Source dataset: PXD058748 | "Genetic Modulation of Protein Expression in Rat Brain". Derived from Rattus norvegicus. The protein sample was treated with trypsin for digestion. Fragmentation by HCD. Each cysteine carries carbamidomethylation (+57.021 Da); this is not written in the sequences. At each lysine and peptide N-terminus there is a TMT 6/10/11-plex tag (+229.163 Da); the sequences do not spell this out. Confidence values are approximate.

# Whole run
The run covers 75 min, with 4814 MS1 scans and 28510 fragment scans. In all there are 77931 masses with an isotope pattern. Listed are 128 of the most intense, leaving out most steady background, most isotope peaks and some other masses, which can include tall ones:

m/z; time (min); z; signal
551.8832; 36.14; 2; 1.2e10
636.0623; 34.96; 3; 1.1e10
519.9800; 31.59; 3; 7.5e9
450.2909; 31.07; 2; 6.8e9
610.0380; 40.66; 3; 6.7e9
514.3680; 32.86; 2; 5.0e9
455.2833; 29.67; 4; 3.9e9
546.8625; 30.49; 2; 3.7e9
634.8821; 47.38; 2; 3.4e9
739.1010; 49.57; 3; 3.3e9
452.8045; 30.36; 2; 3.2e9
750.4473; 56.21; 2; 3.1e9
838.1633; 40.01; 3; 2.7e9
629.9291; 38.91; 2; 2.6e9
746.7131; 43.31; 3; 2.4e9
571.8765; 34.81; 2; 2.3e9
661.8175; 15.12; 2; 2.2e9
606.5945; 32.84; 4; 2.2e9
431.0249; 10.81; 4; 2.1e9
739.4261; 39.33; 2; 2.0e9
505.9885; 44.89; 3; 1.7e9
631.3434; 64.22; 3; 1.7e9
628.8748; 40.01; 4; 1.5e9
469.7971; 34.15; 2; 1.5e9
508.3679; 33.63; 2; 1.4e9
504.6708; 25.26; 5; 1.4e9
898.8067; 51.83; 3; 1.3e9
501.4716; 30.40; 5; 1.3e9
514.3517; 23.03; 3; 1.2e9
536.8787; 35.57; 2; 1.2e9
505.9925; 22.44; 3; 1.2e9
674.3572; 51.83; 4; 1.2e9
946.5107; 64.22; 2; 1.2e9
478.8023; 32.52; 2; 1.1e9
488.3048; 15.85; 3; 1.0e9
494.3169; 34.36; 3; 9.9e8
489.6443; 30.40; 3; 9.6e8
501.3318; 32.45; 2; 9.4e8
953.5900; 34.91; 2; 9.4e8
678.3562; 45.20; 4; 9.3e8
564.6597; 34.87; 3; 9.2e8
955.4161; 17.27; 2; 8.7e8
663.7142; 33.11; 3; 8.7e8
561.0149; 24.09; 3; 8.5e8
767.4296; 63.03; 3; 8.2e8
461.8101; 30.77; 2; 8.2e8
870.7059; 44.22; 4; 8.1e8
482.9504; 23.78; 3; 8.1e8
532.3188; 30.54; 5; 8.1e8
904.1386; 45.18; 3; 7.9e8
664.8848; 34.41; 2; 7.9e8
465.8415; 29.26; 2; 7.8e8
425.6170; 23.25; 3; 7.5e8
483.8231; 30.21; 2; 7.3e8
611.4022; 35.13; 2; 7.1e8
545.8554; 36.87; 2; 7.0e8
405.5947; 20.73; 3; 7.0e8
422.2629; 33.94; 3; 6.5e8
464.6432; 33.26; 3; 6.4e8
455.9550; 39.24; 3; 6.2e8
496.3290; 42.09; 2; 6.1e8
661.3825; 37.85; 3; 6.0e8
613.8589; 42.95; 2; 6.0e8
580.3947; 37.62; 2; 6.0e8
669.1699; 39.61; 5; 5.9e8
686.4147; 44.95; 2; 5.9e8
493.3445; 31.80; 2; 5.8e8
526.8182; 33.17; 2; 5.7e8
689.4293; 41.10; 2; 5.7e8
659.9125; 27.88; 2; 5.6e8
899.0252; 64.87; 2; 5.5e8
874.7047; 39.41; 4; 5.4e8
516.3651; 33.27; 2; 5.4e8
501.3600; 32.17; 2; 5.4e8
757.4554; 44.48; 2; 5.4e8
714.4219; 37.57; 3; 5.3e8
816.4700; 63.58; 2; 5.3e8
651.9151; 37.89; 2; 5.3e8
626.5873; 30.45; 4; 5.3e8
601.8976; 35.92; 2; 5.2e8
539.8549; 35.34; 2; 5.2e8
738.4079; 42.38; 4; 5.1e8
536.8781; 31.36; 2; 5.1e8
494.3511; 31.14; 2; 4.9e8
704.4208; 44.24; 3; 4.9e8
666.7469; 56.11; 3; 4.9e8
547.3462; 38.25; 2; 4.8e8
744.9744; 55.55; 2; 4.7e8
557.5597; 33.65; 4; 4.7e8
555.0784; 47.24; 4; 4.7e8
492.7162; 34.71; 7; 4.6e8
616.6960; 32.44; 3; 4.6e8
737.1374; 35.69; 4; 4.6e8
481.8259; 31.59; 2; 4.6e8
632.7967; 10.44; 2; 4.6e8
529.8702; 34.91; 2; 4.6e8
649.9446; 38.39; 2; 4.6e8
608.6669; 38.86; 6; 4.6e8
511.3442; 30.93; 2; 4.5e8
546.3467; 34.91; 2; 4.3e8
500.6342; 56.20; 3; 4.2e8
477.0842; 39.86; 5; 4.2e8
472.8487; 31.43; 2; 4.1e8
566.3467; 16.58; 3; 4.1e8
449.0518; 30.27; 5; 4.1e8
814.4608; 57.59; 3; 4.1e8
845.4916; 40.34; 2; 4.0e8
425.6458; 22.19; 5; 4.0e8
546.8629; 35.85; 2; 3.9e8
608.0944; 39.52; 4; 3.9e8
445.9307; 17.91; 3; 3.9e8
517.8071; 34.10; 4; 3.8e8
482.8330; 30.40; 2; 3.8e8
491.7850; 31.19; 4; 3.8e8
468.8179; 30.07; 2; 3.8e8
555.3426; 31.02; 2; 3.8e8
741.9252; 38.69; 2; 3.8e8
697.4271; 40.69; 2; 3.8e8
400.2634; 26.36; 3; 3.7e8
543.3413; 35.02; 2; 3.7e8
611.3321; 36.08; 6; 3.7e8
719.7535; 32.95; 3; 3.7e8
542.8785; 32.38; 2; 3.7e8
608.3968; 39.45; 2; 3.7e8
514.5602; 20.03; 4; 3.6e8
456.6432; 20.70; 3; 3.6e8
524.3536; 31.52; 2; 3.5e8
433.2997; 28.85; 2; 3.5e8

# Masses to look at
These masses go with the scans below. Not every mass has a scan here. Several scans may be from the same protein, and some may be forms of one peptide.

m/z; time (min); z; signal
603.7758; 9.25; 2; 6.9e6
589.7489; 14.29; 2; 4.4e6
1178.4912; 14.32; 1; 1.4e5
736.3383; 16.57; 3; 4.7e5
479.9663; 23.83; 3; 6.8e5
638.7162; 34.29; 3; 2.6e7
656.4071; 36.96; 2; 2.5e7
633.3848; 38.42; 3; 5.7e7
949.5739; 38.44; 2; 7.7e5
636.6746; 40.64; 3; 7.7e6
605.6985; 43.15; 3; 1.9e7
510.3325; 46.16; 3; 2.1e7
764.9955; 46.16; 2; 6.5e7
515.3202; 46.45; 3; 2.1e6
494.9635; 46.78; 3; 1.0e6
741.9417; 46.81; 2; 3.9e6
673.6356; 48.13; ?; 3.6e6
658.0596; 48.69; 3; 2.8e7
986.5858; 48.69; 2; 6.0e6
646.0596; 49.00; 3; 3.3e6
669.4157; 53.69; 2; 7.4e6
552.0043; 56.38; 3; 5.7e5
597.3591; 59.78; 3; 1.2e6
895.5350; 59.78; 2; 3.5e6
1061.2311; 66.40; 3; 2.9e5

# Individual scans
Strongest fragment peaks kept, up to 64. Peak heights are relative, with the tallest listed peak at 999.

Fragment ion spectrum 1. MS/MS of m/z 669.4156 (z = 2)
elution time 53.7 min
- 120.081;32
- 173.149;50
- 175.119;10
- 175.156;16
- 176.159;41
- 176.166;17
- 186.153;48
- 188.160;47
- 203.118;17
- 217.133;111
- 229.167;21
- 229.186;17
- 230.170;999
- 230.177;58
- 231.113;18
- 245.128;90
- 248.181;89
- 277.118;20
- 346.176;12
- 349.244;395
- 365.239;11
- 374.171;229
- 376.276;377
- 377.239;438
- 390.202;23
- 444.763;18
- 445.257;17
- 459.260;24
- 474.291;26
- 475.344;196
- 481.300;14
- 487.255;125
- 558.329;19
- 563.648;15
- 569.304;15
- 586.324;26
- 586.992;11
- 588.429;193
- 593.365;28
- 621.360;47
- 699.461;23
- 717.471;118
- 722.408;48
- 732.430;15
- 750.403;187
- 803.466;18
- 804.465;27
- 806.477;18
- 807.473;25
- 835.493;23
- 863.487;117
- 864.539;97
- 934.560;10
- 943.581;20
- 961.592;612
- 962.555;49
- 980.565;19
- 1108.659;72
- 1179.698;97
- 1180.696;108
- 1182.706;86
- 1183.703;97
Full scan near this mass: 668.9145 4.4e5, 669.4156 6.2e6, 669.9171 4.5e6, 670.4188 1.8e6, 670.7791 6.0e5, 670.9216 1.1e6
Peptide candidates:
- FPFELVK - 0.50
- FPFEIVK - 0.50
The I/L forms fit the peaks equally well.
From: Dynamin-1 (Dnm1, P21575) (or a close relative)
Marked peaks (best match):
- 120.081;32 <F immonium>
- 173.149;50 <?>
- 175.119;10 <?>
- 175.156;16 <?>
- 176.159;41 <?>
- 176.166;17 <?>
- 186.153;48 <?>
- 188.160;47 <?>
- 203.118;17 <?>
- 217.133;111 <internal PF-CO>
- 229.167;21 <?>
- 229.186;17 <?>
- 230.170;999 <cleaved tag>
- 230.177;58 <?>
- 231.113;18 <?>
- 245.128;90 <internal PF>
- 248.181;89 <?>
- 277.118;20 <internal FE>
- 346.176;12 <?>
- 349.244;395 <a1>
- 365.239;11 <?>
- 374.171;229 <internal PFE>
- 376.276;377 <y1>
- 377.239;438 <b1>
- 390.202;23 <internal FEL>
- 444.763;18 <?>
- 445.257;17 <?>
- 459.260;24 <?>
- 474.291;26 <b2>
- 475.344;196 <y2>
- 481.300;14 <y6++>
- 487.255;125 <internal PFEL>
- 558.329;19 <?>
- 563.648;15 <?>
- 569.304;15 <?>
- 586.324;26 <internal PFELV>
- 586.992;11 <?>
- 588.429;193 <y3>
- 593.365;28 <a3>
- 621.360;47 <b3>
- 699.461;23 <y4-H2O>
- 717.471;118 <y4>
- 722.408;48 <a4>
- 732.430;15 <?>
- 750.403;187 <b4>
- 803.466;18 <?>
- 804.465;27 <?>
- 806.477;18 <?>
- 807.473;25 <?>
- 835.493;23 <a5>
- 863.487;117 <b5>
- 864.539;97 <y5>
- 934.560;10 <a6>
- 943.581;20 <y6-H2O>
- 961.592;612 <y6>
- 962.555;49 <b6>
- 980.565;19 <?>
- 1108.659;72 <?>
- 1179.698;97 <?>
- 1180.696;108 <?>
- 1182.706;86 <?>
- 1183.703;97 <?>

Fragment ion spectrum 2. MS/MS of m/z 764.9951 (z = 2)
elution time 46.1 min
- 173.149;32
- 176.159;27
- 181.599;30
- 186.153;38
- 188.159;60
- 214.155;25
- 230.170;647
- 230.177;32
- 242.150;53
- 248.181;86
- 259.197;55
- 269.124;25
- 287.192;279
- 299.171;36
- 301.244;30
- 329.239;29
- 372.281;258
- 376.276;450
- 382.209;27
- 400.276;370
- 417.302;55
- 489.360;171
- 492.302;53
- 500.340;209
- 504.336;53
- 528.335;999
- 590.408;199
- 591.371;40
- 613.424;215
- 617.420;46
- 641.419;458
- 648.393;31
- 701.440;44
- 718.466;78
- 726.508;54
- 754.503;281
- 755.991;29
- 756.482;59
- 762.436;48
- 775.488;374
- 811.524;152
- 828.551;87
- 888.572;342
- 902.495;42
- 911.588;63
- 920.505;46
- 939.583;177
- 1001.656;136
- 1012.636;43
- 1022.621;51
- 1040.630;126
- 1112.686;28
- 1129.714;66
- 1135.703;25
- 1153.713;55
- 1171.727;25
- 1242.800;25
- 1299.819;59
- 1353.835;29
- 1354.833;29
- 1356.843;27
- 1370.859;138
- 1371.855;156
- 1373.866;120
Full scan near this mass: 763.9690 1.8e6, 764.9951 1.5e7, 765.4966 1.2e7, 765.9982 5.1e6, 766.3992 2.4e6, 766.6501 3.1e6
Peptide candidates:
- GLQILGQTLK - 0.99
From: Potassium voltage-gated channel subfamily A member 1 (Kcna1, P10499) (or a close relative)
Marked peaks:
- 173.149;32 <?>
- 176.159;27 <?>
- 181.599;30 <?>
- 186.153;38 <?>
- 188.159;60 <?>
- 214.155;25 <internal LQ-CO>
- 230.170;647 <cleaved tag>
- 230.177;32 <?>
- 242.150;53 <internal LQ>
- 248.181;86 <?>
- 259.197;55 <a1>
- 269.124;25 <?>
- 287.192;279 <b1>
- 299.171;36 <internal LGQ>
- 301.244;30 <?>
- 329.239;29 <?>
- 372.281;258 <a2>
- 376.276;450 <y1>
- 382.209;27 <?>
- 400.276;370 <b2>
- 417.302;55 <?>
- 489.360;171 <y2>
- 492.302;53 <?>
- 500.340;209 <a3>
- 504.336;53 <?>
- 528.335;999 <b3>
- 590.408;199 <y3>
- 591.371;40 <?>
- 613.424;215 <a4>
- 617.420;46 <?>
- 641.419;458 <b4>
- 648.393;31 <?>
- 701.440;44 <y4-NH3>
- 718.466;78 <y4>
- 726.508;54 <a5>
- 754.503;281 <b5>
- 755.991;29 <precursor-H2O++>
- 756.482;59 <precursor-NH3++>
- 762.436;48 <?>
- 775.488;374 <y5>
- 811.524;152 <b6>
- 828.551;87 <?>
- 888.572;342 <y6>
- 902.495;42 <?>
- 911.588;63 <a7>
- 920.505;46 <?>
- 939.583;177 <b7>
- 1001.656;136 <y7>
- 1012.636;43 <a8>
- 1022.621;51 <b8-H2O>
- 1040.630;126 <b8>
- 1112.686;28 <y8-NH3>
- 1129.714;66 <y8>
- 1135.703;25 <b9-H2O>
- 1153.713;55 <b9>
- 1171.727;25 <?>
- 1242.800;25 <y9>
- 1299.819;59 <?>
- 1353.835;29 <?>
- 1354.833;29 <?>
- 1356.843;27 <?>
- 1370.859;138 <?>
- 1371.855;156 <?>
- 1373.866;120 <?>

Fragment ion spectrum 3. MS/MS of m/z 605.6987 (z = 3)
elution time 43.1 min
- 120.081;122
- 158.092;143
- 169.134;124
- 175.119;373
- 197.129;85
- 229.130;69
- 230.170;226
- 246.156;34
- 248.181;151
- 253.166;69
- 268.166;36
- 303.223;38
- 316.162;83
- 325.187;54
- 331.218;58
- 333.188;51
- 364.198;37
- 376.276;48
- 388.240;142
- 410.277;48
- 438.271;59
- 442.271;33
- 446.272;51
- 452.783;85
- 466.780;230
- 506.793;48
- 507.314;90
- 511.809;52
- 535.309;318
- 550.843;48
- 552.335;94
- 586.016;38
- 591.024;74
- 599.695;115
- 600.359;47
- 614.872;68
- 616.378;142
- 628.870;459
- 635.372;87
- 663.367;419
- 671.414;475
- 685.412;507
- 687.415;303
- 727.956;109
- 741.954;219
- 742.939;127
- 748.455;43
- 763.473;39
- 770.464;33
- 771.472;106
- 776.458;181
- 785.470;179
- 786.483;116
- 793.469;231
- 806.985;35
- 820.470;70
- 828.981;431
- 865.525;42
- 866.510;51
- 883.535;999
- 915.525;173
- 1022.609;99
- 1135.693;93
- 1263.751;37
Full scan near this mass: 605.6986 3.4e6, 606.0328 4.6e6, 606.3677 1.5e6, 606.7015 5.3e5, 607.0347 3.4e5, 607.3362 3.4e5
Peptide candidates:
- TGFQLRPVAGLLSAR - 0.99
From: Tyrosine 3-monooxygenase (Th, P04177)
Marked peaks:
- 120.081;122 <F immonium>
- 158.092;143 <y1-NH3>
- 169.134;124 <internal PV-CO>
- 175.119;373 <y1>
- 197.129;85 <internal PV>
- 229.130;69 <y2-NH3>
- 230.170;226 <cleaved tag>
- 246.156;34 <y2>
- 248.181;151 <?>
- 253.166;69 <?>
- 268.166;36 <internal PVA>
- 303.223;38 <a1>
- 316.162;83 <y3-NH3>
- 325.187;54 <internal PVAG>
- 331.218;58 <b1>
- 333.188;51 <y3>
- 364.198;37 <?>
- 376.276;48 <?>
- 388.240;142 <b2>
- 410.277;48 <?>
- 438.271;59 <internal PVAGL>
- 442.271;33 <y9++>
- 446.272;51 <y4>
- 452.783;85 <?>
- 466.780;230 <b6++>
- 506.793;48 <b7-NH3++>
- 507.314;90 <a3>
- 511.809;52 <y10-NH3++>
- 535.309;318 <b3>
- 550.843;48 <?>
- 552.335;94 <?>
- 586.016;38 <?>
- 591.024;74 <?>
- 599.695;115 <precursor-H2O+++>
- 600.359;47 <b9++>
- 614.872;68 <?>
- 616.378;142 <y6>
- 628.870;459 <b10++>
- 635.372;87 <a4>
- 663.367;419 <b4>
- 671.414;475 <?>
- 685.412;507 <b11++>
- 687.415;303 <y7>
- 727.956;109 <?>
- 741.954;219 <b12++>
- 742.939;127 <y14++>
- 748.455;43 <a5>
- 763.473;39 <?>
- 770.464;33 <?>
- 771.472;106 <?>
- 776.458;181 <b5>
- 785.470;179 <b13++>
- 786.483;116 <y8>
- 793.469;231 <?>
- 806.985;35 <?>
- 820.470;70 <?>
- 828.981;431 <?>
- 865.525;42 <y9-H2O>
- 866.510;51 <y9-NH3>
- 883.535;999 <y9>
- 915.525;173 <b6-NH3>
- 1022.609;99 <y10-NH3>
- 1135.693;93 <y11-NH3>
- 1263.751;37 <y12-NH3>

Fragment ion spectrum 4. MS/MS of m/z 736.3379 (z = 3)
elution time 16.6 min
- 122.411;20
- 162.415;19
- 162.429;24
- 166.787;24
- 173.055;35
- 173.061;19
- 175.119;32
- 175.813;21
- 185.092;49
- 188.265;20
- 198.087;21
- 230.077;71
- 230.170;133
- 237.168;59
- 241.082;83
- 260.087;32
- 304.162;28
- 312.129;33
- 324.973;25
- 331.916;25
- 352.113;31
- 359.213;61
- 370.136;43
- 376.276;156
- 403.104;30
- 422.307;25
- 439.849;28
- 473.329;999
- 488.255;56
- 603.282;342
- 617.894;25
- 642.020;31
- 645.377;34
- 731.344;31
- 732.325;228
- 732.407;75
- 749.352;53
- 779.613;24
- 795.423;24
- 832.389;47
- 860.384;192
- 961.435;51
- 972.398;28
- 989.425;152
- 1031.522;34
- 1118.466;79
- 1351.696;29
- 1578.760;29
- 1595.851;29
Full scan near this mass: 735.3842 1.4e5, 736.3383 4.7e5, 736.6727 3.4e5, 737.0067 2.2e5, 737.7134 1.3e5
Peptide candidates:
- EEDEQEEGGDGASGDPK - 0.99
From: 28 kDa heat- and acid-stable phosphoprotein (Pdap1, Q62785)
Marked peaks:
- 122.411;20 <?>
- 162.415;19 <?>
- 162.429;24 <?>
- 166.787;24 <?>
- 173.055;35 <internal GD>
- 173.061;19 <?>
- 175.119;32 <?>
- 175.813;21 <?>
- 185.092;49 <?>
- 188.265;20 <?>
- 198.087;21 <?>
- 230.077;71 <internal GGD>
- 230.170;133 <cleaved tag>
- 237.168;59 <y2++>
- 241.082;83 <?>
- 260.087;32 <internal SGD>
- 304.162;28 <?>
- 312.129;33 <?>
- 324.973;25 <?>
- 331.916;25 <?>
- 352.113;31 <?>
- 359.213;61 <b1>
- 370.136;43 <?>
- 376.276;156 <y1>
- 403.104;30 <?>
- 422.307;25 <?>
- 439.849;28 <?>
- 473.329;999 <y2>
- 488.255;56 <b2>
- 603.282;342 <b3>
- 617.894;25 <?>
- 642.020;31 <?>
- 645.377;34 <y4>
- 731.344;31 <?>
- 732.325;228 <b4>
- 732.407;75 <y5>
- 749.352;53 <?>
- 779.613;24 <?>
- 795.423;24 <?>
- 832.389;47 <a5>
- 860.384;192 <b5>
- 961.435;51 <a6>
- 972.398;28 <b6-NH3>
- 989.425;152 <b6>
- 1031.522;34 <?>
- 1118.466;79 <b7>
- 1351.696;29 <?>
- 1578.760;29 <?>
- 1595.851;29 <?>

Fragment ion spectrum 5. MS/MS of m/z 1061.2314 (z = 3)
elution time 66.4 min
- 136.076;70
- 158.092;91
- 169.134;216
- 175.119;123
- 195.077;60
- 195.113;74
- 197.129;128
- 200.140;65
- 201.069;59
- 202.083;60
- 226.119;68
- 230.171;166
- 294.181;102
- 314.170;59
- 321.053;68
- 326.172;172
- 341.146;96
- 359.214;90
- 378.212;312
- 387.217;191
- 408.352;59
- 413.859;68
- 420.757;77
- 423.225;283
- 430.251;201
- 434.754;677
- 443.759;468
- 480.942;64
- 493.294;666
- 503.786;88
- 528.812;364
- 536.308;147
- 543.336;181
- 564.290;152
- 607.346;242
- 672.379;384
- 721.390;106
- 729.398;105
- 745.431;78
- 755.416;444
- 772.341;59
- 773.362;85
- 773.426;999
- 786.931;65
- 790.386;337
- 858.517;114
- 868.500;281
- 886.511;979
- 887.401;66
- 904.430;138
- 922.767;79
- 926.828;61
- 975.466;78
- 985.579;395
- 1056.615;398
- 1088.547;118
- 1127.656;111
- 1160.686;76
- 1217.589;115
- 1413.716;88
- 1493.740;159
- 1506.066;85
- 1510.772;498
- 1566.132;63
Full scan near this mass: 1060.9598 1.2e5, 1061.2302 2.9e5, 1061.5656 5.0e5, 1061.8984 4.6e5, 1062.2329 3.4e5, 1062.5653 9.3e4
Peptide candidates:
- EAIETIVAAMSNLVPPVELANPENQFR - 0.99
From: Guanine nucleotide-binding protein G(s) subunit alpha isoforms XLas (Gnas, Q63803)
Marked peaks:
- 136.076;70 <?>
- 158.092;91 <y1-NH3>
- 169.134;216 <internal VP-CO>
- 175.119;123 <y1>
- 195.077;60 <?>
- 195.113;74 <internal PP>
- 197.129;128 <internal VP>
- 200.140;65 <?>
- 201.069;59 <?>
- 202.083;60 <internal SN>
- 226.119;68 <?>
- 230.171;166 <cleaved tag>
- 294.181;102 <internal VPP>
- 314.170;59 <internal AIE>
- 321.053;68 <?>
- 326.172;172 <internal PVE>
- 341.146;96 <internal NPE>
- 359.214;90 <b1>
- 378.212;312 <?>
- 387.217;191 <?>
- 408.352;59 <?>
- 413.859;68 <?>
- 420.757;77 <?>
- 423.225;283 <internal PPVE>
- 430.251;201 <b2>
- 434.754;677 <?>
- 443.759;468 <?>
- 480.942;64 <?>
- 493.294;666 <?>
- 503.786;88 <?>
- 528.812;364 <?>
- 536.308;147 <internal PPVEL>
- 543.336;181 <b3>
- 564.290;152 <y4>
- 607.346;242 <internal PPVELA>
- 672.379;384 <b4>
- 721.390;106 <?>
- 729.398;105 <?>
- 745.431;78 <a5>
- 755.416;444 <b5-H2O>
- 772.341;59 <?>
- 773.362;85 <y6-NH3>
- 773.426;999 <b5>
- 786.931;65 <?>
- 790.386;337 <y6>
- 858.517;114 <a6>
- 868.500;281 <b6-H2O>
- 886.511;979 <b6>
- 887.401;66 <y7-NH3>
- 904.430;138 <y7>
- 922.767;79 <?>
- 926.828;61 <?>
- 975.466;78 <y8>
- 985.579;395 <b7>
- 1056.615;398 <b8>
- 1088.547;118 <y9>
- 1127.656;111 <b9>
- 1160.686;76 <?>
- 1217.589;115 <y10>
- 1413.716;88 <y12>
- 1493.740;159 <y13-NH3>
- 1506.066;85 <?>
- 1510.772;498 <y13>
- 1566.132;63 <?>

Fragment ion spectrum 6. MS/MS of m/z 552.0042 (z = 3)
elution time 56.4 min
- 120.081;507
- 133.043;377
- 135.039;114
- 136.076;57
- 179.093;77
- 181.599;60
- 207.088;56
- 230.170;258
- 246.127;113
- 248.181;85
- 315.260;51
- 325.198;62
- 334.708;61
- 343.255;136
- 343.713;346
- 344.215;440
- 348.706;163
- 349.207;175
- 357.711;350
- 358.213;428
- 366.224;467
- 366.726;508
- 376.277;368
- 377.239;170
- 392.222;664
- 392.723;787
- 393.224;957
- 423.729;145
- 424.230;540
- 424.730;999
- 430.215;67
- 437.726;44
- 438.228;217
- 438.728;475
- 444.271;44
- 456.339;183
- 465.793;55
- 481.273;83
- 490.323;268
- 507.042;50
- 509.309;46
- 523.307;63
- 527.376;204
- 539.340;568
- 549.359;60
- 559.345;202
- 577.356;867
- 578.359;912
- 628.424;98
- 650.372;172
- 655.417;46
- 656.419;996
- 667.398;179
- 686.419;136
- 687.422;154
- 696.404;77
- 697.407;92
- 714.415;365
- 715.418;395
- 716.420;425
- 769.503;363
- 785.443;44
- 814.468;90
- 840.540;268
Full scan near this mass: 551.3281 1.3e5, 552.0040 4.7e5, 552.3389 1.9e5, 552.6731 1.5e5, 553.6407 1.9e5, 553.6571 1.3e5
Peptide candidates:
- LIAEIAFQYK - 0.99
From: Tyrosine 3-monooxygenase (Th, P04177)
Marked peaks:
- 120.081;507 <F immonium>
- 133.043;377 <?>
- 135.039;114 <?>
- 136.076;57 <Y immonium>
- 179.093;77 <?>
- 181.599;60 <?>
- 207.088;56 <?>
- 230.170;258 <cleaved tag>
- 246.127;113 <?>
- 248.181;85 <?>
- 315.260;51 <a1>
- 325.198;62 <?>
- 334.708;61 <?>
- 343.255;136 <b1>
- 343.713;346 <?>
- 344.215;440 <?>
- 348.706;163 <?>
- 349.207;175 <?>
- 357.711;350 <?>
- 358.213;428 <?>
- 366.224;467 <?>
- 366.726;508 <?>
- 376.277;368 <y1>
- 377.239;170 <?>
- 392.222;664 <?>
- 392.723;787 <?>
- 393.224;957 <?>
- 423.729;145 <?>
- 424.230;540 <?>
- 424.730;999 <?>
- 430.215;67 <?>
- 437.726;44 <?>
- 438.228;217 <?>
- 438.728;475 <?>
- 444.271;44 <?>
- 456.339;183 <b2>
- 465.793;55 <?>
- 481.273;83 <?>
- 490.323;268 <?>
- 507.042;50 <?>
- 509.309;46 <?>
- 523.307;63 <?>
- 527.376;204 <b3>
- 539.340;568 <y2>
- 549.359;60 <?>
- 559.345;202 <?>
- 577.356;867 <?>
- 578.359;912 <?>
- 628.424;98 <a4>
- 650.372;172 <y3-NH3>
- 655.417;46 <?>
- 656.419;996 <b4>
- 667.398;179 <y3>
- 686.419;136 <?>
- 687.422;154 <?>
- 696.404;77 <?>
- 697.407;92 <?>
- 714.415;365 <?>
- 715.418;395 <?>
- 716.420;425 <?>
- 769.503;363 <b5>
- 785.443;44 <?>
- 814.468;90 <y4>
- 840.540;268 <b6>

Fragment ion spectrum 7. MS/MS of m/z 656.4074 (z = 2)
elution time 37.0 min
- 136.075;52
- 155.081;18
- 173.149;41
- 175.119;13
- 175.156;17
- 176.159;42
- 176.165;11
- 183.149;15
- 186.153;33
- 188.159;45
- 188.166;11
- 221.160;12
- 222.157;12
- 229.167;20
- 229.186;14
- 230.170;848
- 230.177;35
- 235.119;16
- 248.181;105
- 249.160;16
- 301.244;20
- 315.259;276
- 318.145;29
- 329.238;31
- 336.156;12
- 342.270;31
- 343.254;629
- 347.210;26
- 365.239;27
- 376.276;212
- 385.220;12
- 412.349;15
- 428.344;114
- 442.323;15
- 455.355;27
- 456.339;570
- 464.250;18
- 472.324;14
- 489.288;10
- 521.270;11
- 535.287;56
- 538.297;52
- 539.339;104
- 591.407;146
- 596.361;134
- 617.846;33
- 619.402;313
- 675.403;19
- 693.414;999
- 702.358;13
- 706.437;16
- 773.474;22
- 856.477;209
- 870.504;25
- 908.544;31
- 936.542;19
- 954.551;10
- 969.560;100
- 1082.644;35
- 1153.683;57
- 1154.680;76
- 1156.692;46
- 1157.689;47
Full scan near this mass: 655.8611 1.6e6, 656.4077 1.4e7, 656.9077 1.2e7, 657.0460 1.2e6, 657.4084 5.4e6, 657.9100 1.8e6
Peptide candidates:
- LLYPGYK - 0.99
From: Rab3 GTPase-activating protein non-catalytic subunit (Rab3gap2, Q5U1Z0)
Marked peaks:
- 136.075;52 <Y immonium>
- 155.081;18 <internal PG>
- 173.149;41 <?>
- 175.119;13 <?>
- 175.156;17 <?>
- 176.159;42 <?>
- 176.165;11 <?>
- 183.149;15 <?>
- 186.153;33 <?>
- 188.159;45 <?>
- 188.166;11 <?>
- 221.160;12 <?>
- 222.157;12 <?>
- 229.167;20 <?>
- 229.186;14 <?>
- 230.170;848 <cleaved tag>
- 230.177;35 <?>
- 235.119;16 <?>
- 248.181;105 <?>
- 249.160;16 <?>
- 301.244;20 <?>
- 315.259;276 <a1>
- 318.145;29 <internal YPG>
- 329.238;31 <?>
- 336.156;12 <?>
- 342.270;31 <?>
- 343.254;629 <b1>
- 347.210;26 <y4++>
- 365.239;27 <?>
- 376.276;212 <y1>
- 385.220;12 <?>
- 412.349;15 <?>
- 428.344;114 <a2>
- 442.323;15 <?>
- 455.355;27 <?>
- 456.339;570 <b2>
- 464.250;18 <?>
- 472.324;14 <?>
- 489.288;10 <?>
- 521.270;11 <?>
- 535.287;56 <?>
- 538.297;52 <?>
- 539.339;104 <y2>
- 591.407;146 <a3>
- 596.361;134 <y3>
- 617.846;33 <?>
- 619.402;313 <b3>
- 675.403;19 <y4-H2O>
- 693.414;999 <y4>
- 702.358;13 <?>
- 706.437;16 <?>
- 773.474;22 <b5>
- 856.477;209 <y5>
- 870.504;25 <?>
- 908.544;31 <a6>
- 936.542;19 <b6>
- 954.551;10 <?>
- 969.560;100 <y6>
- 1082.644;35 <?>
- 1153.683;57 <?>
- 1154.680;76 <?>
- 1156.692;46 <?>
- 1157.689;47 <?>

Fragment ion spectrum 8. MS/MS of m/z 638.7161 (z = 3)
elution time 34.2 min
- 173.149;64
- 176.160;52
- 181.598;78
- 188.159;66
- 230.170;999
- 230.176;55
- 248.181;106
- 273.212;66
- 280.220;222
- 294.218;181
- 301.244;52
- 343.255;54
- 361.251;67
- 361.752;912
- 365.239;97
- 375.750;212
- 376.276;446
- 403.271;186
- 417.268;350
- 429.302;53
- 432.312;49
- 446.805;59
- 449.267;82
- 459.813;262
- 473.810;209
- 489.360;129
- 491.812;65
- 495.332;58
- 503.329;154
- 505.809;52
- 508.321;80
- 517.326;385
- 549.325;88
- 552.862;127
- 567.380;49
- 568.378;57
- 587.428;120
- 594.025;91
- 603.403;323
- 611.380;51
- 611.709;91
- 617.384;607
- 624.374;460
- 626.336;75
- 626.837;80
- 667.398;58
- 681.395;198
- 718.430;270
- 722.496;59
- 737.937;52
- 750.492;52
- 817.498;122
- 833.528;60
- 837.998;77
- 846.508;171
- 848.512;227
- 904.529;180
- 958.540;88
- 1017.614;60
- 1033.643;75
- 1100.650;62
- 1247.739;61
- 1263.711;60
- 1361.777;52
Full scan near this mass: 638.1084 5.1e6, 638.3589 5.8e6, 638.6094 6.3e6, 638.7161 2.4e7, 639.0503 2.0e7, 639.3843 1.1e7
Peptide candidates:
- KYM(ox)LSVDNLK - 0.99
From: Dynamin-1 (Dnm1, P21575)
Marked peaks:
- 173.149;64 <?>
- 176.160;52 <?>
- 181.598;78 <?>
- 188.159;66 <?>
- 230.170;999 <cleaved tag>
- 230.176;55 <?>
- 248.181;106 <?>
- 273.212;66 <?>
- 280.220;222 <?>
- 294.218;181 <b1++>
- 301.244;52 <?>
- 343.255;54 <?>
- 361.251;67 <?>
- 361.752;912 <?>
- 365.239;97 <?>
- 375.750;212 <b2++>
- 376.276;446 <y1>
- 403.271;186 <?>
- 417.268;350 <?>
- 429.302;53 <?>
- 432.312;49 <?>
- 446.805;59 <?>
- 449.267;82 <b3++>
- 459.813;262 <?>
- 473.810;209 <?>
- 489.360;129 <y2>
- 491.812;65 <?>
- 495.332;58 <?>
- 503.329;154 <?>
- 505.809;52 <b4++>
- 508.321;80 <?>
- 517.326;385 <?>
- 549.325;88 <b5++>
- 552.862;127 <?>
- 567.380;49 <?>
- 568.378;57 <?>
- 587.428;120 <b1>
- 594.025;91 <?>
- 603.403;323 <y3>
- 611.380;51 <?>
- 611.709;91 <?>
- 617.384;607 <precursor-CH4SO+++>
- 624.374;460 <?>
- 626.336;75 <?>
- 626.837;80 <?>
- 667.398;58 <?>
- 681.395;198 <?>
- 718.430;270 <y4>
- 722.496;59 <a2>
- 737.937;52 <?>
- 750.492;52 <b2>
- 817.498;122 <y5>
- 833.528;60 <b3-CH4SO>
- 837.998;77 <?>
- 846.508;171 <?>
- 848.512;227 <?>
- 904.529;180 <y6>
- 958.540;88 <?>
- 1017.614;60 <y7>
- 1033.643;75 <b5-CH4SO>
- 1100.650;62 <y8-CH4SO>
- 1247.739;61 <b7-CH4SO>
- 1263.711;60 <y9-CH4SO>
- 1361.777;52 <b8-CH4SO>

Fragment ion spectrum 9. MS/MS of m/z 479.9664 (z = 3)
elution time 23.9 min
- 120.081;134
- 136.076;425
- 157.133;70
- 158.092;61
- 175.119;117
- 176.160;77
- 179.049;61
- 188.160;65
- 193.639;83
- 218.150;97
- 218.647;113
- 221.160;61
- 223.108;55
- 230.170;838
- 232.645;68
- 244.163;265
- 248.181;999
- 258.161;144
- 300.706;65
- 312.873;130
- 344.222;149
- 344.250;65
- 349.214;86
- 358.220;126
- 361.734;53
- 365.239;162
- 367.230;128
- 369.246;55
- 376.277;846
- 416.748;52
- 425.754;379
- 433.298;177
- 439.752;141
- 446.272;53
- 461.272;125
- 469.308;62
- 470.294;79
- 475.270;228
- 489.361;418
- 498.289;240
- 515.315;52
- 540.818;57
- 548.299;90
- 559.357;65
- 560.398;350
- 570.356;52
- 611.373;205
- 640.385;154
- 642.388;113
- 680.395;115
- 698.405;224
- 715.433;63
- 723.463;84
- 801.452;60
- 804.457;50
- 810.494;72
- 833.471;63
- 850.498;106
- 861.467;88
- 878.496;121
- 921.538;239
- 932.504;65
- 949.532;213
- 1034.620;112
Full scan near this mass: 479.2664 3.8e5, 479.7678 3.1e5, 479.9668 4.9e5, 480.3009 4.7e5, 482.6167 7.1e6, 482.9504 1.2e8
Peptide candidates:
- REISYAIK - 0.99
From: Dynamin-1 (Dnm1, P21575) (or a close relative)
Marked peaks:
- 120.081;134 <?>
- 136.076;425 <Y immonium>
- 157.133;70 <?>
- 158.092;61 <?>
- 175.119;117 <?>
- 176.160;77 <?>
- 179.049;61 <?>
- 188.160;65 <?>
- 193.639;83 <b1++>
- 218.150;97 <?>
- 218.647;113 <?>
- 221.160;61 <?>
- 223.108;55 <?>
- 230.170;838 <cleaved tag>
- 232.645;68 <?>
- 244.163;265 <?>
- 248.181;999 <?>
- 258.161;144 <b2++>
- 300.706;65 <?>
- 312.873;130 <?>
- 344.222;149 <?>
- 344.250;65 <?>
- 349.214;86 <b4-H2O++>
- 358.220;126 <b4++>
- 361.734;53 <?>
- 365.239;162 <?>
- 367.230;128 <?>
- 369.246;55 <?>
- 376.277;846 <y1>
- 416.748;52 <?>
- 425.754;379 <?>
- 433.298;177 <?>
- 439.752;141 <b5++>
- 446.272;53 <?>
- 461.272;125 <?>
- 469.308;62 <?>
- 470.294;79 <?>
- 475.270;228 <b6++>
- 489.361;418 <y2>
- 498.289;240 <b2-NH3>
- 515.315;52 <b2>
- 540.818;57 <?>
- 548.299;90 <?>
- 559.357;65 <?>
- 560.398;350 <y3>
- 570.356;52 <?>
- 611.373;205 <b3-NH3>
- 640.385;154 <?>
- 642.388;113 <?>
- 680.395;115 <?>
- 698.405;224 <b4-NH3>
- 715.433;63 <b4>
- 723.463;84 <y4>
- 801.452;60 <?>
- 804.457;50 <?>
- 810.494;72 <y5>
- 833.471;63 <?>
- 850.498;106 <a5>
- 861.467;88 <b5-NH3>
- 878.496;121 <b5>
- 921.538;239 <a6>
- 932.504;65 <b6-NH3>
- 949.532;213 <b6>
- 1034.620;112 <y7-H2O>

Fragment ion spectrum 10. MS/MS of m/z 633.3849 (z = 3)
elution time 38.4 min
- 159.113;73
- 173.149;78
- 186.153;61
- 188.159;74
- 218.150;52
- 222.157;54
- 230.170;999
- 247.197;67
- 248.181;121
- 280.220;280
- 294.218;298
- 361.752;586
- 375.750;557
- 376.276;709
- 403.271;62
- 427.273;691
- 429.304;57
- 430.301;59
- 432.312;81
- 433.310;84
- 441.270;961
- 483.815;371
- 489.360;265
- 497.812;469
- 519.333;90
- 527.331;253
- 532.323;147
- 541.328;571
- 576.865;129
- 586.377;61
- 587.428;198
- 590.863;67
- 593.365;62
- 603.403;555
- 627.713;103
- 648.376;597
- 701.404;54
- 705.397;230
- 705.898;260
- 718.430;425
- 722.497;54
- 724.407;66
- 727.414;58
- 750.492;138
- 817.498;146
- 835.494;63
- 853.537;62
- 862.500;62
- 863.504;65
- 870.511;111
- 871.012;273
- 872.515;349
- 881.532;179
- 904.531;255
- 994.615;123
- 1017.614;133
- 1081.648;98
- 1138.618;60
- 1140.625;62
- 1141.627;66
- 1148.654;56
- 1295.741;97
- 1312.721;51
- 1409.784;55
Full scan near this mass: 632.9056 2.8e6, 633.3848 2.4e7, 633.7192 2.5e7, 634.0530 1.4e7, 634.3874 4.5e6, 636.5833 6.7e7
Against scan 8, the neutral mass is about 15.99 Da lighter. Recurring here: scan 8's b2++, y1, y2, y3, y4, y5, y6 and y7. Moved by the same mass, divided by the ion's charge: that scan's b3++ to 441.270, b4++ to 497.812, b5++ to 541.328.
Peptide candidates:
- KYMLSVDNLK - 0.99
From: Dynamin-1 (Dnm1, P21575)
Marked peaks:
- 159.113;73 <?>
- 173.149;78 <?>
- 186.153;61 <?>
- 188.159;74 <?>
- 218.150;52 <?>
- 222.157;54 <?>
- 230.170;999 <cleaved tag>
- 247.197;67 <?>
- 248.181;121 <?>
- 280.220;280 <?>
- 294.218;298 <b1++>
- 361.752;586 <?>
- 375.750;557 <b2++>
- 376.276;709 <y1>
- 403.271;62 <?>
- 427.273;691 <?>
- 429.304;57 <?>
- 430.301;59 <?>
- 432.312;81 <?>
- 433.310;84 <?>
- 441.270;961 <b3++>
- 483.815;371 <?>
- 489.360;265 <y2>
- 497.812;469 <b4++>
- 519.333;90 <?>
- 527.331;253 <?>
- 532.323;147 <b5-H2O++>
- 541.328;571 <b5++>
- 576.865;129 <?>
- 586.377;61 <y3-NH3>
- 587.428;198 <b1>
- 590.863;67 <b6++>
- 593.365;62 <?>
- 603.403;555 <y3>
- 627.713;103 <precursor-NH3+++>
- 648.376;597 <b7++>
- 701.404;54 <y4-NH3>
- 705.397;230 <b8++>
- 705.898;260 <b8++ isotope>
- 718.430;425 <y4>
- 722.497;54 <a2>
- 724.407;66 <?>
- 727.414;58 <?>
- 750.492;138 <b2>
- 817.498;146 <y5>
- 835.494;63 <?>
- 853.537;62 <a3>
- 862.500;62 <?>
- 863.504;65 <?>
- 870.511;111 <?>
- 871.012;273 <?>
- 872.515;349 <?>
- 881.532;179 <b3>
- 904.531;255 <y6>
- 994.615;123 <b4>
- 1017.614;133 <y7>
- 1081.648;98 <b5>
- 1138.618;60 <?>
- 1140.625;62 <?>
- 1141.627;66 <?>
- 1148.654;56 <y8>
- 1295.741;97 <b7>
- 1312.721;51 <?>
- 1409.784;55 <b8>

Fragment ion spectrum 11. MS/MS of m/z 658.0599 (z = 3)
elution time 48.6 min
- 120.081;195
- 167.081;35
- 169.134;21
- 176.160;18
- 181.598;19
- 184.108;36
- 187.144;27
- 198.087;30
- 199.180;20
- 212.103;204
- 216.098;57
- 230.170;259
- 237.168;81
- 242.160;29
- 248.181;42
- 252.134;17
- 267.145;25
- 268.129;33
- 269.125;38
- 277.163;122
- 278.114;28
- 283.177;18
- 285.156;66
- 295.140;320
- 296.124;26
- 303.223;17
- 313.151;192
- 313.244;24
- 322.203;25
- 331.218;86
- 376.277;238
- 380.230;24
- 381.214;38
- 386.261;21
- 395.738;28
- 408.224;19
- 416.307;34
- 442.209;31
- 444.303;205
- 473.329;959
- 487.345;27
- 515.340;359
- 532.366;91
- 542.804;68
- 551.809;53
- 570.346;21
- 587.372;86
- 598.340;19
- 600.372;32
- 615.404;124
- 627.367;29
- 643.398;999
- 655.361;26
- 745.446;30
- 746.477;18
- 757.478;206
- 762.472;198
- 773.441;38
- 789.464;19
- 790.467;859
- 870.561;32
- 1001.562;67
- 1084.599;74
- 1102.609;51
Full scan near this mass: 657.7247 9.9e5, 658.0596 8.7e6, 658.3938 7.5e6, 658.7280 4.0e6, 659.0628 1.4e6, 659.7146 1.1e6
Peptide candidates:
- TLAQFPNTLLGNPK - 0.99
From: Potassium voltage-gated channel subfamily A member 1 (Kcna1, P10499)
Marked peaks:
- 120.081;195 <F immonium>
- 167.081;35 <?>
- 169.134;21 <?>
- 176.160;18 <?>
- 181.598;19 <?>
- 184.108;36 <internal PN-CO>
- 187.144;27 <?>
- 198.087;30 <internal NT-H2O>
- 199.180;20 <?>
- 212.103;204 <internal PN>
- 216.098;57 <internal NT>
- 230.170;259 <cleaved tag>
- 237.168;81 <y2++>
- 242.160;29 <?>
- 248.181;42 <?>
- 252.134;17 <?>
- 267.145;25 <?>
- 268.129;33 <?>
- 269.125;38 <internal GNP>
- 277.163;122 <?>
- 278.114;28 <?>
- 283.177;18 <?>
- 285.156;66 <internal LGN>
- 295.140;320 <internal PNT-H2O>
- 296.124;26 <?>
- 303.223;17 <a1>
- 313.151;192 <internal PNT>
- 313.244;24 <?>
- 322.203;25 <?>
- 331.218;86 <b1>
- 376.277;238 <y1>
- 380.230;24 <?>
- 381.214;38 <?>
- 386.261;21 <?>
- 395.738;28 <?>
- 408.224;19 <?>
- 416.307;34 <a2>
- 442.209;31 <?>
- 444.303;205 <b2>
- 473.329;959 <y2>
- 487.345;27 <a3>
- 515.340;359 <b3>
- 532.366;91 <?>
- 542.804;68 <?>
- 551.809;53 <?>
- 570.346;21 <y3-NH3>
- 587.372;86 <y3>
- 598.340;19 <?>
- 600.372;32 <?>
- 615.404;124 <a4>
- 627.367;29 <y4-NH3>
- 643.398;999 <b4>
- 655.361;26 <?>
- 745.446;30 <?>
- 746.477;18 <?>
- 757.478;206 <y5>
- 762.472;198 <a5>
- 773.441;38 <b5-NH3>
- 789.464;19 <?>
- 790.467;859 <b5>
- 870.561;32 <y6>
- 1001.562;67 <b7>
- 1084.599;74 <b8-H2O>
- 1102.609;51 <b8>

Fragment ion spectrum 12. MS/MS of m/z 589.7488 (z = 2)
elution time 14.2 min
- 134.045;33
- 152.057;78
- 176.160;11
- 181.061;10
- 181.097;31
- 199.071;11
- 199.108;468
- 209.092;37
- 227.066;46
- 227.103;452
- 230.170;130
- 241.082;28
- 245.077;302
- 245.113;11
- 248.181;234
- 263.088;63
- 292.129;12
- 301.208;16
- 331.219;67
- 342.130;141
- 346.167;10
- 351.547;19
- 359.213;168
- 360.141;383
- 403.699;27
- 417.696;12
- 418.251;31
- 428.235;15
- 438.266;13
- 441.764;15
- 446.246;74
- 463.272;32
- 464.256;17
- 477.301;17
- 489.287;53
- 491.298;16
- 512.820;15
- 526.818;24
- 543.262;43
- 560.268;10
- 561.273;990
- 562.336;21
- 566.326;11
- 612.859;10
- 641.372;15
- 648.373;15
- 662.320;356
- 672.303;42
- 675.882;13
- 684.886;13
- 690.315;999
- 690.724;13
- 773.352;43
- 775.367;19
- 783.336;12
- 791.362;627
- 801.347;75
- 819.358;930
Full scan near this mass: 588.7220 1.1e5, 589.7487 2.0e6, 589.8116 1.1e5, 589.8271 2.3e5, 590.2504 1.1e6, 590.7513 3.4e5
Peptide candidates:
- ESDEEPED - 0.99
From: DIS3-like exonuclease 2 (Dis3l2, A0A0G2K6W6)
Marked peaks:
- 134.045;33 <y1>
- 152.057;78 <?>
- 176.160;11 <?>
- 181.061;10 <?>
- 181.097;31 <?>
- 199.071;11 <?>
- 199.108;468 <internal EP-CO>
- 209.092;37 <internal EP-H2O>
- 227.066;46 <?>
- 227.103;452 <internal EP>
- 230.170;130 <cleaved tag>
- 241.082;28 <?>
- 245.077;302 <y2-H2O>
- 245.113;11 <?>
- 248.181;234 <?>
- 263.088;63 <y2>
- 292.129;12 <?>
- 301.208;16 <?>
- 331.219;67 <a1>
- 342.130;141 <y3-H2O>
- 346.167;10 <?>
- 351.547;19 <?>
- 359.213;168 <b1>
- 360.141;383 <y3>
- 403.699;27 <?>
- 417.696;12 <?>
- 418.251;31 <a2>
- 428.235;15 <b2-H2O>
- 438.266;13 <?>
- 441.764;15 <?>
- 446.246;74 <b2>
- 463.272;32 <?>
- 464.256;17 <?>
- 477.301;17 <?>
- 489.287;53 <?>
- 491.298;16 <?>
- 512.820;15 <?>
- 526.818;24 <?>
- 543.262;43 <b3-H2O>
- 560.268;10 <?>
- 561.273;990 <b3>
- 562.336;21 <?>
- 566.326;11 <?>
- 612.859;10 <?>
- 641.372;15 <?>
- 648.373;15 <?>
- 662.320;356 <a4>
- 672.303;42 <b4-H2O>
- 675.882;13 <?>
- 684.886;13 <?>
- 690.315;999 <b4>
- 690.724;13 <?>
- 773.352;43 <?>
- 775.367;19 <?>
- 783.336;12 <?>
- 791.362;627 <a5>
- 801.347;75 <b5-H2O>
- 819.358;930 <b5>

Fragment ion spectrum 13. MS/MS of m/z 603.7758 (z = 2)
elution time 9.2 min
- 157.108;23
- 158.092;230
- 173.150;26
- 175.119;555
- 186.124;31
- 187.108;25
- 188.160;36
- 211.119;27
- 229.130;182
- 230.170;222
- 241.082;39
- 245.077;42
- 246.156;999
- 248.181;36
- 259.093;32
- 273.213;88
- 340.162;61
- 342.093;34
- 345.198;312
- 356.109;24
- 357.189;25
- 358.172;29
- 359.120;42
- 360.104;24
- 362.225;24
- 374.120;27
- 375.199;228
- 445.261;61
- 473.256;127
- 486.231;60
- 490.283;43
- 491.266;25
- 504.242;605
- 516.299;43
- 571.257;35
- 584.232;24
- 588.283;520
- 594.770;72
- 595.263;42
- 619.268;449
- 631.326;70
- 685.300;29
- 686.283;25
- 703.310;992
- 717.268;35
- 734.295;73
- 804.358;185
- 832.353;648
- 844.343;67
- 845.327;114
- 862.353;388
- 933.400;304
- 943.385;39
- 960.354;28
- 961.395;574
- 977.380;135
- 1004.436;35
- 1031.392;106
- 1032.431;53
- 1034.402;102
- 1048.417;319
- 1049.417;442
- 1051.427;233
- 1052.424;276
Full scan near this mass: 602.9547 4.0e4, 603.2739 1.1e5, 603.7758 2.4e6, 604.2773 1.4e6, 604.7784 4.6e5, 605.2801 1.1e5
Peptide candidates:
- DQDDEEAR - 0.99
From: Sodium/calcium exchanger 1 (Slc8a1, Q01728)
Marked peaks:
- 157.108;23 <y1-H2O>
- 158.092;230 <y1-NH3>
- 173.150;26 <?>
- 175.119;555 <y1>
- 186.124;31 <?>
- 187.108;25 <?>
- 188.160;36 <?>
- 211.119;27 <?>
- 229.130;182 <y2-NH3>
- 230.170;222 <cleaved tag>
- 241.082;39 <internal EE-H2O>
- 245.077;42 <internal DE>
- 246.156;999 <y2>
- 248.181;36 <?>
- 259.093;32 <internal EE>
- 273.213;88 <?>
- 340.162;61 <?>
- 342.093;34 <internal DDE-H2O>
- 345.198;312 <b1>
- 356.109;24 <internal DEE-H2O>
- 357.189;25 <y3-H2O>
- 358.172;29 <y3-NH3>
- 359.120;42 <internal QDD>
- 360.104;24 <internal DDE>
- 362.225;24 <?>
- 374.120;27 <internal DEE>
- 375.199;228 <y3>
- 445.261;61 <a2>
- 473.256;127 <b2>
- 486.231;60 <y4-H2O>
- 490.283;43 <?>
- 491.266;25 <?>
- 504.242;605 <y4>
- 516.299;43 <?>
- 571.257;35 <b3-NH3>
- 584.232;24 <?>
- 588.283;520 <b3>
- 594.770;72 <precursor-H2O++>
- 595.263;42 <precursor-NH3++>
- 619.268;449 <y5>
- 631.326;70 <?>
- 685.300;29 <b4-H2O>
- 686.283;25 <b4-NH3>
- 703.310;992 <b4>
- 717.268;35 <y6-NH3>
- 734.295;73 <y6>
- 804.358;185 <a5>
- 832.353;648 <b5>
- 844.343;67 <y7-H2O>
- 845.327;114 <y7-NH3>
- 862.353;388 <y7>
- 933.400;304 <a6>
- 943.385;39 <b6-H2O>
- 960.354;28 <?>
- 961.395;574 <b6>
- 977.380;135 <?>
- 1004.436;35 <a7>
- 1031.392;106 <?>
- 1032.431;53 <b7>
- 1034.402;102 <?>
- 1048.417;319 <?>
- 1049.417;442 <?>
- 1051.427;233 <?>
- 1052.424;276 <?>

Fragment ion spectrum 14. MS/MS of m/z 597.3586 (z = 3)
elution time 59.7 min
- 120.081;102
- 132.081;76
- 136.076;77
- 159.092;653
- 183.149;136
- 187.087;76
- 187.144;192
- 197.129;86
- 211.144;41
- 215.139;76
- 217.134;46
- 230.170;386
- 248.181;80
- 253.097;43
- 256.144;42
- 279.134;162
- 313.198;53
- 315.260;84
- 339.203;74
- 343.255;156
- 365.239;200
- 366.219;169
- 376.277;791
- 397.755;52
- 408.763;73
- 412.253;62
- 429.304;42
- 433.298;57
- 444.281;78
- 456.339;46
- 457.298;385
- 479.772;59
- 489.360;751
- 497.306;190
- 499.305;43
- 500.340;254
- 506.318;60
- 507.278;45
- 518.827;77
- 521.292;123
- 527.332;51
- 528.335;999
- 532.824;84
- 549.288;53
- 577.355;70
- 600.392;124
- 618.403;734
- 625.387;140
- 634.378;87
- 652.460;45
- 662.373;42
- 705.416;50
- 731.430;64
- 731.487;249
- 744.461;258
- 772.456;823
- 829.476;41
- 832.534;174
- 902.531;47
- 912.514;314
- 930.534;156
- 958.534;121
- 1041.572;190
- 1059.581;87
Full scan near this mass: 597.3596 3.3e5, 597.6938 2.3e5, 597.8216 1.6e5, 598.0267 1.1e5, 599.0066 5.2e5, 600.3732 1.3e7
Peptide candidates:
- LNAPFWTIELK - 0.99
From: Multiple epidermal growth factor-like domains protein 9 (Megf9, A6J807)
Marked peaks:
- 120.081;102 <F immonium>
- 132.081;76 <?>
- 136.076;77 <?>
- 159.092;653 <W immonium>
- 183.149;136 <?>
- 187.087;76 <?>
- 187.144;192 <internal TI-CO>
- 197.129;86 <internal TI-H2O>
- 211.144;41 <?>
- 215.139;76 <internal TI>
- 217.134;46 <?>
- 230.170;386 <cleaved tag>
- 248.181;80 <?>
- 253.097;43 <?>
- 256.144;42 <?>
- 279.134;162 <?>
- 313.198;53 <?>
- 315.260;84 <a1>
- 339.203;74 <?>
- 343.255;156 <b1>
- 365.239;200 <?>
- 366.219;169 <?>
- 376.277;791 <y1>
- 397.755;52 <?>
- 408.763;73 <?>
- 412.253;62 <?>
- 429.304;42 <a2>
- 433.298;57 <?>
- 444.281;78 <?>
- 456.339;46 <?>
- 457.298;385 <b2>
- 479.772;59 <?>
- 489.360;751 <y2>
- 497.306;190 <?>
- 499.305;43 <?>
- 500.340;254 <a3>
- 506.318;60 <?>
- 507.278;45 <?>
- 518.827;77 <?>
- 521.292;123 <?>
- 527.332;51 <?>
- 528.335;999 <b3>
- 532.824;84 <?>
- 549.288;53 <?>
- 577.355;70 <?>
- 600.392;124 <y3-H2O>
- 618.403;734 <y3>
- 625.387;140 <b4>
- 634.378;87 <?>
- 652.460;45 <?>
- 662.373;42 <?>
- 705.416;50 <?>
- 731.430;64 <?>
- 731.487;249 <y4>
- 744.461;258 <a5>
- 772.456;823 <b5>
- 829.476;41 <?>
- 832.534;174 <y5>
- 902.531;47 <?>
- 912.514;314 <?>
- 930.534;156 <a6>
- 958.534;121 <b6>
- 1041.572;190 <b7-H2O>
- 1059.581;87 <b7>

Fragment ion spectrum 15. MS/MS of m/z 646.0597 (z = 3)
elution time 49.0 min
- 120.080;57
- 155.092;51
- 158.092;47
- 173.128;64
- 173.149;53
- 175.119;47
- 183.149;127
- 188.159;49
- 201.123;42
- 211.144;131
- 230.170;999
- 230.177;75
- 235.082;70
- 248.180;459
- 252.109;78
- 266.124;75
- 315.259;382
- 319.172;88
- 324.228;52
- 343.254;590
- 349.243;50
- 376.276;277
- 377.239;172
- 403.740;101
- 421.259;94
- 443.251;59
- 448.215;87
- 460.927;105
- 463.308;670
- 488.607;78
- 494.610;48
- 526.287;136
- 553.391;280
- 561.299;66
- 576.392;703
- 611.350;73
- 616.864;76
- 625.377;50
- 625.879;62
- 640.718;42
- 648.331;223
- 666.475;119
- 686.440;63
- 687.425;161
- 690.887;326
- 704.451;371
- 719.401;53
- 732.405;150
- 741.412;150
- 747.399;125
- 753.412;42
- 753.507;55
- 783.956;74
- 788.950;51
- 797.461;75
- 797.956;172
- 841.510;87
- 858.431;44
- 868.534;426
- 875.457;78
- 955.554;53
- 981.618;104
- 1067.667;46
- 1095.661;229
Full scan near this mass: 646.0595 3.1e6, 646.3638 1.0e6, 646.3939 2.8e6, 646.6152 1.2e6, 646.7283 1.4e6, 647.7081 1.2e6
Peptide candidates:
- IPLLSDLNHQISK - 0.99
From: Peroxiredoxin-4 (Prdx4, Q9Z0V5)
Marked peaks:
- 120.080;57 <?>
- 155.092;51 <?>
- 158.092;47 <?>
- 173.128;64 <internal LS-CO>
- 173.149;53 <?>
- 175.119;47 <?>
- 183.149;127 <internal PL-CO>
- 188.159;49 <?>
- 201.123;42 <internal LS>
- 211.144;131 <internal PL>
- 230.170;999 <cleaved tag>
- 230.177;75 <?>
- 235.082;70 <?>
- 248.180;459 <?>
- 252.109;78 <internal NH>
- 266.124;75 <internal HQ>
- 315.259;382 <a1>
- 319.172;88 <?>
- 324.228;52 <internal PLL>
- 343.254;590 <b1>
- 349.243;50 <?>
- 376.276;277 <y1>
- 377.239;172 <?>
- 403.740;101 <?>
- 421.259;94 <y5++>
- 443.251;59 <?>
- 448.215;87 <?>
- 460.927;105 <?>
- 463.308;670 <y2>
- 488.607;78 <?>
- 494.610;48 <?>
- 526.287;136 <internal PLLSD>
- 553.391;280 <b3>
- 561.299;66 <?>
- 576.392;703 <y3>
- 611.350;73 <?>
- 616.864;76 <b9++>
- 625.377;50 <?>
- 625.879;62 <?>
- 640.718;42 <?>
- 648.331;223 <?>
- 666.475;119 <b4>
- 686.440;63 <y4-H2O>
- 687.425;161 <y4-NH3>
- 690.887;326 <?>
- 704.451;371 <y4>
- 719.401;53 <?>
- 732.405;150 <?>
- 741.412;150 <?>
- 747.399;125 <?>
- 753.412;42 <?>
- 753.507;55 <b5>
- 783.956;74 <?>
- 788.950;51 <y12-NH3++>
- 797.461;75 <y12++>
- 797.956;172 <?>
- 841.510;87 <y5>
- 858.431;44 <?>
- 868.534;426 <b6>
- 875.457;78 <?>
- 955.554;53 <y6>
- 981.618;104 <b7>
- 1067.667;46 <a8>
- 1095.661;229 <b8>

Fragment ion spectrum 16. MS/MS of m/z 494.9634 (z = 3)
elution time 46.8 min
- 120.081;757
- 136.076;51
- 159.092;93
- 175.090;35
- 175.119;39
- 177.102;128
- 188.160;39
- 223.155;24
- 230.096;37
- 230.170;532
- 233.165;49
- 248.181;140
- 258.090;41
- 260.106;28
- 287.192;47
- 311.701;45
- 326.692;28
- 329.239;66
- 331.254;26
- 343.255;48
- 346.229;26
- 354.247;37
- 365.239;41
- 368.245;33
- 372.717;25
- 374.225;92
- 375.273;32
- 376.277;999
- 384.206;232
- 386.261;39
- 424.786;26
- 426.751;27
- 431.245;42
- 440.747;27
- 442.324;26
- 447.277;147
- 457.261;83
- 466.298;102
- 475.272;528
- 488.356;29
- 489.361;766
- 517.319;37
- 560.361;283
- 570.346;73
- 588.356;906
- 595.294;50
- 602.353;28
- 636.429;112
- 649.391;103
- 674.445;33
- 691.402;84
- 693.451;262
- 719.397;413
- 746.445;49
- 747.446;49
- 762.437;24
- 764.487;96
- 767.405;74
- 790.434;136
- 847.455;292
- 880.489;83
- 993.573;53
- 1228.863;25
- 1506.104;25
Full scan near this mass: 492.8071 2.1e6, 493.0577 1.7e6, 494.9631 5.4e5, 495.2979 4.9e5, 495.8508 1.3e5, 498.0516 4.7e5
Peptide candidates:
- GSTLMAGFLK - 0.99
From: Sodium/myo-inositol cotransporter (Slc5a3, A0A8I6GM79)
Marked peaks:
- 120.081;757 <F immonium>
- 136.076;51 <?>
- 159.092;93 <?>
- 175.090;35 <?>
- 175.119;39 <?>
- 177.102;128 <?>
- 188.160;39 <?>
- 223.155;24 <?>
- 230.096;37 <?>
- 230.170;532 <cleaved tag>
- 233.165;49 <?>
- 248.181;140 <?>
- 258.090;41 <?>
- 260.106;28 <internal MAG>
- 287.192;47 <b1>
- 311.701;45 <?>
- 326.692;28 <?>
- 329.239;66 <?>
- 331.254;26 <?>
- 343.255;48 <?>
- 346.229;26 <a2>
- 354.247;37 <?>
- 365.239;41 <?>
- 368.245;33 <?>
- 372.717;25 <?>
- 374.225;92 <b2>
- 375.273;32 <?>
- 376.277;999 <y1>
- 384.206;232 <?>
- 386.261;39 <?>
- 424.786;26 <?>
- 426.751;27 <?>
- 431.245;42 <?>
- 440.747;27 <?>
- 442.324;26 <?>
- 447.277;147 <a3>
- 457.261;83 <b3-H2O>
- 466.298;102 <?>
- 475.272;528 <b3>
- 488.356;29 <?>
- 489.361;766 <y2>
- 517.319;37 <?>
- 560.361;283 <a4>
- 570.346;73 <b4-H2O>
- 588.356;906 <b4>
- 595.294;50 <?>
- 602.353;28 <?>
- 636.429;112 <y3>
- 649.391;103 <?>
- 674.445;33 <?>
- 691.402;84 <a5>
- 693.451;262 <y4>
- 719.397;413 <b5>
- 746.445;49 <?>
- 747.446;49 <?>
- 762.437;24 <a6>
- 764.487;96 <y5>
- 767.405;74 <?>
- 790.434;136 <b6>
- 847.455;292 <b7>
- 880.489;83 <?>
- 993.573;53 <?>
- 1228.863;25 <?>
- 1506.104;25 <?>

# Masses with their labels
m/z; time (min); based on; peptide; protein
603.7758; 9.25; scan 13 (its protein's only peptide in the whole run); DQDDEEAR; Slc8a1 (rests on one peptide)
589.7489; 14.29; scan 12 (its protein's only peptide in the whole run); ESDEEPED; Dis3l2 (rests on one peptide)
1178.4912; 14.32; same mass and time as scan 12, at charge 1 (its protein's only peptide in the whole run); ESDEEPED; Dis3l2 (rests on one peptide)
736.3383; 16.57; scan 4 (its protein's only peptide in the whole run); EEDEQEEGGDGASGDPK; Pdap1 (rests on one peptide)
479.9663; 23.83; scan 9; REISYAIK; Dnm1 (or a close relative)
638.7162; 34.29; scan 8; KYM(ox)LSVDNLK; Dnm1
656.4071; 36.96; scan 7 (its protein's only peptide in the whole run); LLYPGYK; Rab3gap2 (rests on one peptide)
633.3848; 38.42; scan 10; KYMLSVDNLK; Dnm1
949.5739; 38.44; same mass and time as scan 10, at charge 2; KYMLSVDNLK; Dnm1
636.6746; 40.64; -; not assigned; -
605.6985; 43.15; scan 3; TGFQLRPVAGLLSAR; Th
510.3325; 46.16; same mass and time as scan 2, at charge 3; GLQILGQTLK; Kcna1 (or a close relative)
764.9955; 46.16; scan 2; GLQILGQTLK; Kcna1 (or a close relative)
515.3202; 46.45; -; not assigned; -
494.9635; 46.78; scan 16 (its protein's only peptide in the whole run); GSTLMAGFLK; Slc5a3 (rests on one peptide)
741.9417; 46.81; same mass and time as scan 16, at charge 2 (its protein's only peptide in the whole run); GSTLMAGFLK; Slc5a3 (rests on one peptide)
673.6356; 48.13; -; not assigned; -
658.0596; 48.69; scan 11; TLAQFPNTLLGNPK; Kcna1
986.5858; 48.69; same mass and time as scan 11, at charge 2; TLAQFPNTLLGNPK; Kcna1
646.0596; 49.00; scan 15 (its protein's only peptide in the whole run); IPLLSDLNHQISK; Prdx4 (rests on one peptide)
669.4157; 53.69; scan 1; FPFELVK (I or L uncertain); Dnm1 (or a close relative)
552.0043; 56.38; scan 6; LIAEIAFQYK; Th
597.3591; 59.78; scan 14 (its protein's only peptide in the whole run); LNAPFWTIELK; Megf9 (rests on one peptide)
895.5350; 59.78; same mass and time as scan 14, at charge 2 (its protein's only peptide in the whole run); LNAPFWTIELK; Megf9 (rests on one peptide)
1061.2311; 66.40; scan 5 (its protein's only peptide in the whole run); EAIETIVAAMSNLVPPVELANPENQFR; Gnas (rests on one peptide)

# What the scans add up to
- Scans 1, 8, 9 and 10: 3 peptides of Dynamin-1 (Dnm1, P21575). These scans cover residues 370-376, 386-393 and 562-571 of its 864 residues. 2 of the peptides could also come from a close relative.
- Scans 2 and 11: 2 peptides of Potassium voltage-gated channel subfamily A member 1 (Kcna1, P10499). These scans cover residues 54-67 and 311-320 of its 495 residues. 1 of the peptides could also come from a close relative.
- Scans 3 and 6: 2 peptides of Tyrosine 3-monooxygenase (Th, P04177). These scans cover residues 206-215 and 284-298 of its 498 residues.